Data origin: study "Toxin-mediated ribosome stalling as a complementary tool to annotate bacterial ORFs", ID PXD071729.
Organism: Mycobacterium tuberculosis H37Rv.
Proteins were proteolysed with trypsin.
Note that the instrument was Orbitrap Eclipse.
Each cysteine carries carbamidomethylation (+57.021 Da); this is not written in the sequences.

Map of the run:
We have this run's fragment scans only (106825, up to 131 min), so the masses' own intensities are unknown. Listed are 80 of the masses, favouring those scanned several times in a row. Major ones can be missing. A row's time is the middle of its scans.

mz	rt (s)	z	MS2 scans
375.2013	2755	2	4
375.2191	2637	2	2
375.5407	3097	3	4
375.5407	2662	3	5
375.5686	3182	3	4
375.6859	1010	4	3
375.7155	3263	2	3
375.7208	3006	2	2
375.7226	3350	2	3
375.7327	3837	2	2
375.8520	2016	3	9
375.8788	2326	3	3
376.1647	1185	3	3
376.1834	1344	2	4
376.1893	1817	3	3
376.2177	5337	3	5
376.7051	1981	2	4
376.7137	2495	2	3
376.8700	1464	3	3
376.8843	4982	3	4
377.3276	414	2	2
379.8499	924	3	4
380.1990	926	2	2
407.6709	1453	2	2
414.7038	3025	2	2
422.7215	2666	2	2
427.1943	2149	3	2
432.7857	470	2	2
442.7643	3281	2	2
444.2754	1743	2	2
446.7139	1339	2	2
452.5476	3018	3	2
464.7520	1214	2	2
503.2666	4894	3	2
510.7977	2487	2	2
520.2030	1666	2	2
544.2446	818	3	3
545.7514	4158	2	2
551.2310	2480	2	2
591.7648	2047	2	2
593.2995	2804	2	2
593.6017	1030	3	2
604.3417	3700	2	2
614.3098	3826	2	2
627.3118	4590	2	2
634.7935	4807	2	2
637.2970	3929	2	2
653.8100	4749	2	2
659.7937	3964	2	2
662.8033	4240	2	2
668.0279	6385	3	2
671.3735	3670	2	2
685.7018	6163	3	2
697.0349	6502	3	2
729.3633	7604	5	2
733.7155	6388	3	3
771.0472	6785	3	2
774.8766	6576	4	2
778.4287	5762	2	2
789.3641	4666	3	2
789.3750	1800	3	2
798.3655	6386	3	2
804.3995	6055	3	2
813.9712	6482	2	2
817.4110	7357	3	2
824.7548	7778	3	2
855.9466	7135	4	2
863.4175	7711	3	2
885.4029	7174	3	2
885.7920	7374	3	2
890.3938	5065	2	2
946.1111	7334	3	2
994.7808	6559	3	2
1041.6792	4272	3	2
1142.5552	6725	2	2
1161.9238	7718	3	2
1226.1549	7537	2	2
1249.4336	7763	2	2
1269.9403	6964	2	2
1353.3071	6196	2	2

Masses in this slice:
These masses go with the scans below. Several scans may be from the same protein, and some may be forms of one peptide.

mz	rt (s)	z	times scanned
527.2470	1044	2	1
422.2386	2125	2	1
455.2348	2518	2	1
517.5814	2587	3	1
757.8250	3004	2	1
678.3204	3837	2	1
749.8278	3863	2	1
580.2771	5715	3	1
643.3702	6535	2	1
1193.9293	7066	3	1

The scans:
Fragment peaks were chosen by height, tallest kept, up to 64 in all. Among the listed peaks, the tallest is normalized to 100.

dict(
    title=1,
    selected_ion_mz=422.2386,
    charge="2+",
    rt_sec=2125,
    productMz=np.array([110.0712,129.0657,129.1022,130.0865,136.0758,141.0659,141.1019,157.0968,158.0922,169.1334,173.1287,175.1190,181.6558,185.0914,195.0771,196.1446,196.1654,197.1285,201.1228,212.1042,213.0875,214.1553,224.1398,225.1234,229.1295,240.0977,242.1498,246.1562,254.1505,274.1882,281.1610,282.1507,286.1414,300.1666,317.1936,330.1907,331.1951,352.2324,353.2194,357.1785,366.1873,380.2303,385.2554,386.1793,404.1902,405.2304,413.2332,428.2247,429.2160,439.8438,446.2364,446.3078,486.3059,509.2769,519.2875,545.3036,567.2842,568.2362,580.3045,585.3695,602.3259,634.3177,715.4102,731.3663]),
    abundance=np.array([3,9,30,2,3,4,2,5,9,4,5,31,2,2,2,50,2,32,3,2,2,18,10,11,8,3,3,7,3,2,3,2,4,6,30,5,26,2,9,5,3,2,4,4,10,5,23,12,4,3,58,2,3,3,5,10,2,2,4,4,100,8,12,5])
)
Leading candidate: QLGVEAAR, 0.99
From: Low molecular weight protein-tyrosine phosphatase A (ptpA, P9WIA1)
Fragment ions:
internal GV-28 129.1022
internal GV 157.0968
y(1)-17 158.0922
y(1) 175.1190
a(2) 214.1553
b(2)-18 224.1398
b(2)-17 225.1234
y(2)-17 229.1295
b(2) 242.1498
y(2) 246.1562
b(3)-18 281.1610
internal GVE 286.1414
y(3)-17 300.1666
y(3) 317.1936
internal GVEA 357.1785
b(4)-18 380.2303
parent-18^2+ 413.2332
y(4)-18 428.2247
y(4) 446.2364
b(5)-18 509.2769
y(5) 545.3036
b(6)-18 580.3045
y(6) 602.3259
y(7) 715.4102

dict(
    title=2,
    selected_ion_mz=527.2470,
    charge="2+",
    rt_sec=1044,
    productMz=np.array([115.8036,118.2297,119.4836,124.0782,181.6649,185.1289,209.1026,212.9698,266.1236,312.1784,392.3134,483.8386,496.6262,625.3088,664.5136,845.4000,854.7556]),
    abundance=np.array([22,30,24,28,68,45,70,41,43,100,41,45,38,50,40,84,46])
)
Leading candidate: AHGYPTDHR, 0.99
From: Low molecular weight protein-tyrosine phosphatase A (ptpA, P9WIA1)
Fragment ions:
b(2) 209.1026
b(3) 266.1236
y(2) 312.1784
y(5) 625.3088
y(7) 845.4000

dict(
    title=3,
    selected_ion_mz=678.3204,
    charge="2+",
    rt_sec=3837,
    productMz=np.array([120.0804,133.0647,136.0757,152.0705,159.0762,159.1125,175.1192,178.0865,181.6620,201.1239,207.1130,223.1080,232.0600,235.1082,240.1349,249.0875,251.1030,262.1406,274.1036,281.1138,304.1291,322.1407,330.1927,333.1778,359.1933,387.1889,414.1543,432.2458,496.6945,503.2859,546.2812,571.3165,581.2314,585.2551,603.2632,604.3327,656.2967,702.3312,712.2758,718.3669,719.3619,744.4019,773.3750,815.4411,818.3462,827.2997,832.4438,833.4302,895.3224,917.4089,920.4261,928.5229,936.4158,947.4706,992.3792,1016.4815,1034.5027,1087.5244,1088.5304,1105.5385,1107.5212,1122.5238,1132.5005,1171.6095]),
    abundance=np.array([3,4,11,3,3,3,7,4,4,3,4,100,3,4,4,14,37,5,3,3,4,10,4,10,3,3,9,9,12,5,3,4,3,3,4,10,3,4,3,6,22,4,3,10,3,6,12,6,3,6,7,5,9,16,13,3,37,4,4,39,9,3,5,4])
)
Leading candidate: SYASDIDTAVADK, 0.99
From: Serine/threonine-protein kinase PknE (pknE, P9WI77)
Fragment ions:
imm. Y 136.0757
internal AS 159.0762
internal YA-28 207.1130
a(2) 223.1080
internal YA 235.1082
b(2) 251.1030
y(2) 262.1406
internal ASD 274.1036
b(3)-18 304.1291
b(3) 322.1407
y(3) 333.1778
internal ASDI 387.1889
y(4) 432.2458
y(5) 503.2859
y(6) 604.3327
y(7)-17 702.3312
y(7) 719.3619
y(8) 832.4438
y(9) 947.4706
y(10) 1034.5027
y(11)-18 1087.5244
y(11)-18 13C 1088.5304
y(11) 1105.5385

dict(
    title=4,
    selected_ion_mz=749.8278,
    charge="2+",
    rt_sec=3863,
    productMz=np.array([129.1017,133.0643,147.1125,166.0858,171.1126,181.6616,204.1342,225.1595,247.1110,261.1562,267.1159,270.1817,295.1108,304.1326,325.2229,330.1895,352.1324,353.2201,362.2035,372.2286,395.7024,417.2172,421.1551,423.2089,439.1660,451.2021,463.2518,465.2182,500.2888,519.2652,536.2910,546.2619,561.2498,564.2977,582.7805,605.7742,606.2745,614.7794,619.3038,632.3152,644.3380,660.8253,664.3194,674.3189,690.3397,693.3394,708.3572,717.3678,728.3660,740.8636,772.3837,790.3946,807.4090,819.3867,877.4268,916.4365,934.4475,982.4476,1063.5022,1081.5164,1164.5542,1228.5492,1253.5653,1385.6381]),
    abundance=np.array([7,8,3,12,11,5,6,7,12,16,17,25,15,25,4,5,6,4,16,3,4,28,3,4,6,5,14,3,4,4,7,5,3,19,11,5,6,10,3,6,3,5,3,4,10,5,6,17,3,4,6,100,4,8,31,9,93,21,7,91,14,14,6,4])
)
Leading candidate: GGMGDVYEAEDTVR, 0.90
From: Serine/threonine-protein kinase PknE (pknE, P9WI77)
Fragment ions:
y(5) 619.3038
y(6) 690.3397
y(7) 819.3867
y(8) 982.4476
y(9)-18 1063.5022
y(9) 1081.5164
y(11) 1253.5653
Further peaks fit a co-eluting peptide: IGVM[Oxidation]FGSPETTTGGK (2+, m/z 749.37): y(1) 147.1125, b(2) 171.1126, y(2) 204.1342, y(3) 261.1562, b(3) 270.1817, y(4) 362.2035, b(4) 417.2172, y(5) 463.2518, y(6) 564.2977, y(7) 693.3394, y(8) 790.3946, y(9) 877.4268, y(10) 934.4475, y(12) 1228.5492

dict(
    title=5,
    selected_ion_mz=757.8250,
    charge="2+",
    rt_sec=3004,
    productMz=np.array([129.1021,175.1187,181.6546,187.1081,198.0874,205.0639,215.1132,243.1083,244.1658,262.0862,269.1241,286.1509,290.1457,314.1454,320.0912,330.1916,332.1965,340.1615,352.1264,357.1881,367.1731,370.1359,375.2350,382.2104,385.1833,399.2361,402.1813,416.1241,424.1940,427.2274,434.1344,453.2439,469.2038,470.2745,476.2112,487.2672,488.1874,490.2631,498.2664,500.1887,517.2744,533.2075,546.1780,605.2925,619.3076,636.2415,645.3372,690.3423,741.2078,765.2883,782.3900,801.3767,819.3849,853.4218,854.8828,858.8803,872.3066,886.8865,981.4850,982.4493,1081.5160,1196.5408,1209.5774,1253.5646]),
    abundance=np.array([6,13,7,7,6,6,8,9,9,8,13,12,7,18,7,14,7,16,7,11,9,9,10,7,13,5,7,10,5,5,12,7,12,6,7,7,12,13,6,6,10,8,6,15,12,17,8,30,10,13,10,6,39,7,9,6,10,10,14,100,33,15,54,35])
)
Relative to scan 4, the neutral mass is about 15.99 Da heavier. The peaks in common include scan 4's y(5), y(6), y(7), y(8), y(9) and y(11).
Leading candidate: GGM[Oxidation]GDVYEAEDTVR, 0.99
From: Serine/threonine-protein kinase PknE (pknE, P9WI77)
Fragment ions:
y(1) 175.1187
b(3)-64 198.0874
internal GM[Oxidation] 205.0639
b(3) 262.0862
internal M[Oxidation]GD 320.0912
b(5)-64 370.1359
y(3) 375.2350
b(5)-18 416.1241
b(5) 434.1344
b(6)-64 469.2038
y(4) 490.2631
b(6) 533.2075
y(5) 619.3076
y(6) 690.3423
y(7)-18 801.3767
y(7) 819.3849
y(8) 982.4493
y(9) 1081.5160
y(10) 1196.5408
y(11) 1253.5646

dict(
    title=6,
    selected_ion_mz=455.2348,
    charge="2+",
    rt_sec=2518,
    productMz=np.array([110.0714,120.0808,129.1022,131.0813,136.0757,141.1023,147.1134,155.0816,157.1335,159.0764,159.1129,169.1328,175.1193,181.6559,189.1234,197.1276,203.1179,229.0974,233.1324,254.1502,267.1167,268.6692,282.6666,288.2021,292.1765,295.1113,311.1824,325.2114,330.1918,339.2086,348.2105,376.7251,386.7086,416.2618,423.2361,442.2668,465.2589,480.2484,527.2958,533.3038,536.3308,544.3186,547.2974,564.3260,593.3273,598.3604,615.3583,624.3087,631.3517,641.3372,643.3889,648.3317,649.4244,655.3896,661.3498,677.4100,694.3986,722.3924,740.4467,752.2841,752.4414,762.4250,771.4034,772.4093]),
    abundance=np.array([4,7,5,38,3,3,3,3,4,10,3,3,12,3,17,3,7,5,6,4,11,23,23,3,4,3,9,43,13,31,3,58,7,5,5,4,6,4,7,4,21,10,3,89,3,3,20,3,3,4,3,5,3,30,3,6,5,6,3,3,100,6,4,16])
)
Leading candidate: M[Oxidation]FAQQLR, 0.90
From: Low molecular weight protein-tyrosine phosphatase A (ptpA, P9WIA1)
Fragment ions:
imm. F 120.0808
y(1) 175.1193
a(2) 267.1167
y(2) 288.2021
b(2) 295.1113
y(3) 416.2618
parent-64^2+ 423.2361
y(4)-17 527.2958
y(4) 544.3186
y(5) 615.3583
y(6) 762.4250
Further peaks fit a co-eluting peptide: SAPGRPGVLG (2+, m/z 455.76): b(2) 159.0764, y(2) 189.1234, y(5) 442.2668, y(7) 655.3896, b(8) 722.3924, y(8) 752.4414

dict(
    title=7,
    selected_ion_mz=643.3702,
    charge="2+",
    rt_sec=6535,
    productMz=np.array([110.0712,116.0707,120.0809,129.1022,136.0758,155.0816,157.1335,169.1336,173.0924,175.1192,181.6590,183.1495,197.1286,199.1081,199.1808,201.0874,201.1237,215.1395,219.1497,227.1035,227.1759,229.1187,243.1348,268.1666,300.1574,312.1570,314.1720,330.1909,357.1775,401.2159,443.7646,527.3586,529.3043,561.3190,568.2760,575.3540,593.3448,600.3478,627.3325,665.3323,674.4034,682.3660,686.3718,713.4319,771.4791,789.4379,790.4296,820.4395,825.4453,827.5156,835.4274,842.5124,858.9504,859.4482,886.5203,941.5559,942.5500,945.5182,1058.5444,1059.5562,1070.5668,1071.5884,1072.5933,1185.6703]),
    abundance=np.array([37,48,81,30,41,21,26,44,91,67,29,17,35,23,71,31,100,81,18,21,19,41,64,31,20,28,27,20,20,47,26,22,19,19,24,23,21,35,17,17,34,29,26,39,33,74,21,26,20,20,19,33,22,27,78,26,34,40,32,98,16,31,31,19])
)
Leading candidate: LINGVDLAAMLR, 0.99
From: Serine/threonine-protein kinase PknE (pknE, P9WI77)
Fragment ions:
y(1) 175.1192
a(2) 199.1808
b(2) 227.1759
y(5) 561.3190
y(6) 674.4034
y(7) 789.4379
y(9) 945.5182
y(10) 1059.5562
Further peaks fit a co-eluting peptide: IEAEIADLEDILAKPER (3+, m/z 642.35): b(2) 243.1348, b(3) 314.1720, y(3) 401.2159, y(5) 600.3478, b(6) 627.3325, y(6) 713.4319

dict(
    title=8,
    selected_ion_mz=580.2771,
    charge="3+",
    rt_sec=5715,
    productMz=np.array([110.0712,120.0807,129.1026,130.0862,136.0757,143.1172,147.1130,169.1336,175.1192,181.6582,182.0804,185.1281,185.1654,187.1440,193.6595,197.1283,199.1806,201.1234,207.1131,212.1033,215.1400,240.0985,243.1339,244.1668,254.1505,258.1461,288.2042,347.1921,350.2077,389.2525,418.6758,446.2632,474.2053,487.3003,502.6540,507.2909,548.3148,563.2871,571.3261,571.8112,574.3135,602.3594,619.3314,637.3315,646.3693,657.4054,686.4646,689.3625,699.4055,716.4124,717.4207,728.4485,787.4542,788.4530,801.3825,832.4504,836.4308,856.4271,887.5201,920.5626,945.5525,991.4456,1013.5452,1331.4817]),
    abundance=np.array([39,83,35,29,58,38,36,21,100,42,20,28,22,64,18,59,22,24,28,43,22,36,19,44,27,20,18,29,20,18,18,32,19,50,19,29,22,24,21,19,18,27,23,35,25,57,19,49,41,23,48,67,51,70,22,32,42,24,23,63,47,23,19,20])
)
Leading candidate: unknown

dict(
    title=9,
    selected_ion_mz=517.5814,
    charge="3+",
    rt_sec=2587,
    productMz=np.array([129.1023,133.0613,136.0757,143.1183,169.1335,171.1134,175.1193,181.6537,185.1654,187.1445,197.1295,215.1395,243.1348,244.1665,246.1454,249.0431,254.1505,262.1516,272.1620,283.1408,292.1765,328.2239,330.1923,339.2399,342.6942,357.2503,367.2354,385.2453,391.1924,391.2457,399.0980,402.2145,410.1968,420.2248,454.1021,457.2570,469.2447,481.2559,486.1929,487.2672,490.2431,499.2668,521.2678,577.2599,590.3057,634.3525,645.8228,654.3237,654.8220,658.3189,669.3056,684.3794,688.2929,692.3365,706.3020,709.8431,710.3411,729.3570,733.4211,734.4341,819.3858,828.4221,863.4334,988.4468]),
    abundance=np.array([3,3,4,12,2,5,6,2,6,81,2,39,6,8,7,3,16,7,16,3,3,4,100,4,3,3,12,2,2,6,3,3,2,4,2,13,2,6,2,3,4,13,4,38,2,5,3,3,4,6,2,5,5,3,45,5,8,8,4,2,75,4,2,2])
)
Leading candidate: AVAASYCVAGQNDPK, 0.90
From: Serine/threonine-protein kinase PknE (pknE, P9WI77)
Fragment ions:
y(1)-18 129.1023
imm. Y 136.0757
a(2) 143.1183
b(2) 171.1134
y(2) 244.1665
y(6) 658.3189
y(7) 729.3570
y(8) 828.4221
y(9) 988.4468
Further peaks fit a co-eluting peptide: TLLEGEESR (2+, m/z 517.26): y(1) 175.1193, b(2) 215.1395, y(2) 262.1516, b(3) 328.2239, y(3) 391.1924, y(5) 577.2599, y(6) 706.3020, y(7) 819.3858

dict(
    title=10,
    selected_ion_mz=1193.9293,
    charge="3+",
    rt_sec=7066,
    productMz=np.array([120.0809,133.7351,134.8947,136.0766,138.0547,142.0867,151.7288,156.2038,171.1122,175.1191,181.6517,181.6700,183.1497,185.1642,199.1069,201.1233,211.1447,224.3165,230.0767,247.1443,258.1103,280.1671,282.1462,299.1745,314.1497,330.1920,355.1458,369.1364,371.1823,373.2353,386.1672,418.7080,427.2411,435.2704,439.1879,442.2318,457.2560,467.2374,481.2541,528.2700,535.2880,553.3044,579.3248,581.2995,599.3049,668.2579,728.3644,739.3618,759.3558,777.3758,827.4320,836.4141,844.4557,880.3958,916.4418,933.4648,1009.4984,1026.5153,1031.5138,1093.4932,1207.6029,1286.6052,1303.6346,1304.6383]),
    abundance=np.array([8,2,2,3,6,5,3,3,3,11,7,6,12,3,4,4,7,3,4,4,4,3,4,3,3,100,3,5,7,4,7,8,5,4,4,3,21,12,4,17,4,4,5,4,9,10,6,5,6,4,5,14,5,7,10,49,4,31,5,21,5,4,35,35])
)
Leading candidate: VLNDGVFVGSSVAPTTIDIFNEPICPPCGSFIR isolated at M+1, 0.90
From: Serine/threonine-protein kinase PknE (pknE, P9WI77)
Fragment ions:
imm. F 120.0809
y(1) 175.1191
a(2) 185.1642
internal CPP 355.1458
internal NDGV 386.1672
y(7)^2+ 418.7080
y(3) 435.2704
b(4) 442.2318
y(8)^2+ 467.2374
internal PTTID 528.2700
y(5) 579.3248
b(6)-17 581.2995
b(7)-17 728.3644
y(6) 739.3618
b(8)-17 827.4320
y(7) 836.4141
b(8) 844.4557
y(8)-17 916.4418
y(8) 933.4648
y(17)-17^2+ 1009.4984
y(9) 1093.4932
y(11)-17 1286.6052
y(11) 1303.6346
y(11) 13C 1304.6383

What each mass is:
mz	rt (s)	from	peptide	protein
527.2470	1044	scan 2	AHGYPTDHR	ptpA
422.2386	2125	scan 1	QLGVEAAR	ptpA
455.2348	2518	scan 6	M[Oxidation]FAQQLR	ptpA
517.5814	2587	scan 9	AVAASYCVAGQNDPK	pknE
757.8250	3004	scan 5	GGM[Oxidation]GDVYEAEDTVR	pknE
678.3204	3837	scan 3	SYASDIDTAVADK	pknE
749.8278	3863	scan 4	GGMGDVYEAEDTVR	pknE
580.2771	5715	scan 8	no label	-
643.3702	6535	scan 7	LINGVDLAAMLR	pknE
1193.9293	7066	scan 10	VLNDGVFVGSSVAPTTIDIFNEPICPPCGSFIR isolated at M+1	pknE

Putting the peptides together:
- Scans 1, 2 and 6: 3 peptides of Low molecular weight protein-tyrosine phosphatase A (ptpA, P9WIA1). These scans cover residues 24-30, 64-72 and 99-106 of its 163 residues.
- Scans 3, 4, 5, 7, 9 and 10: 5 peptides of Serine/threonine-protein kinase PknE (pknE, P9WI77). These scans cover residues 25-38, 95-106, 385-430 and 455-469 of its 566 residues.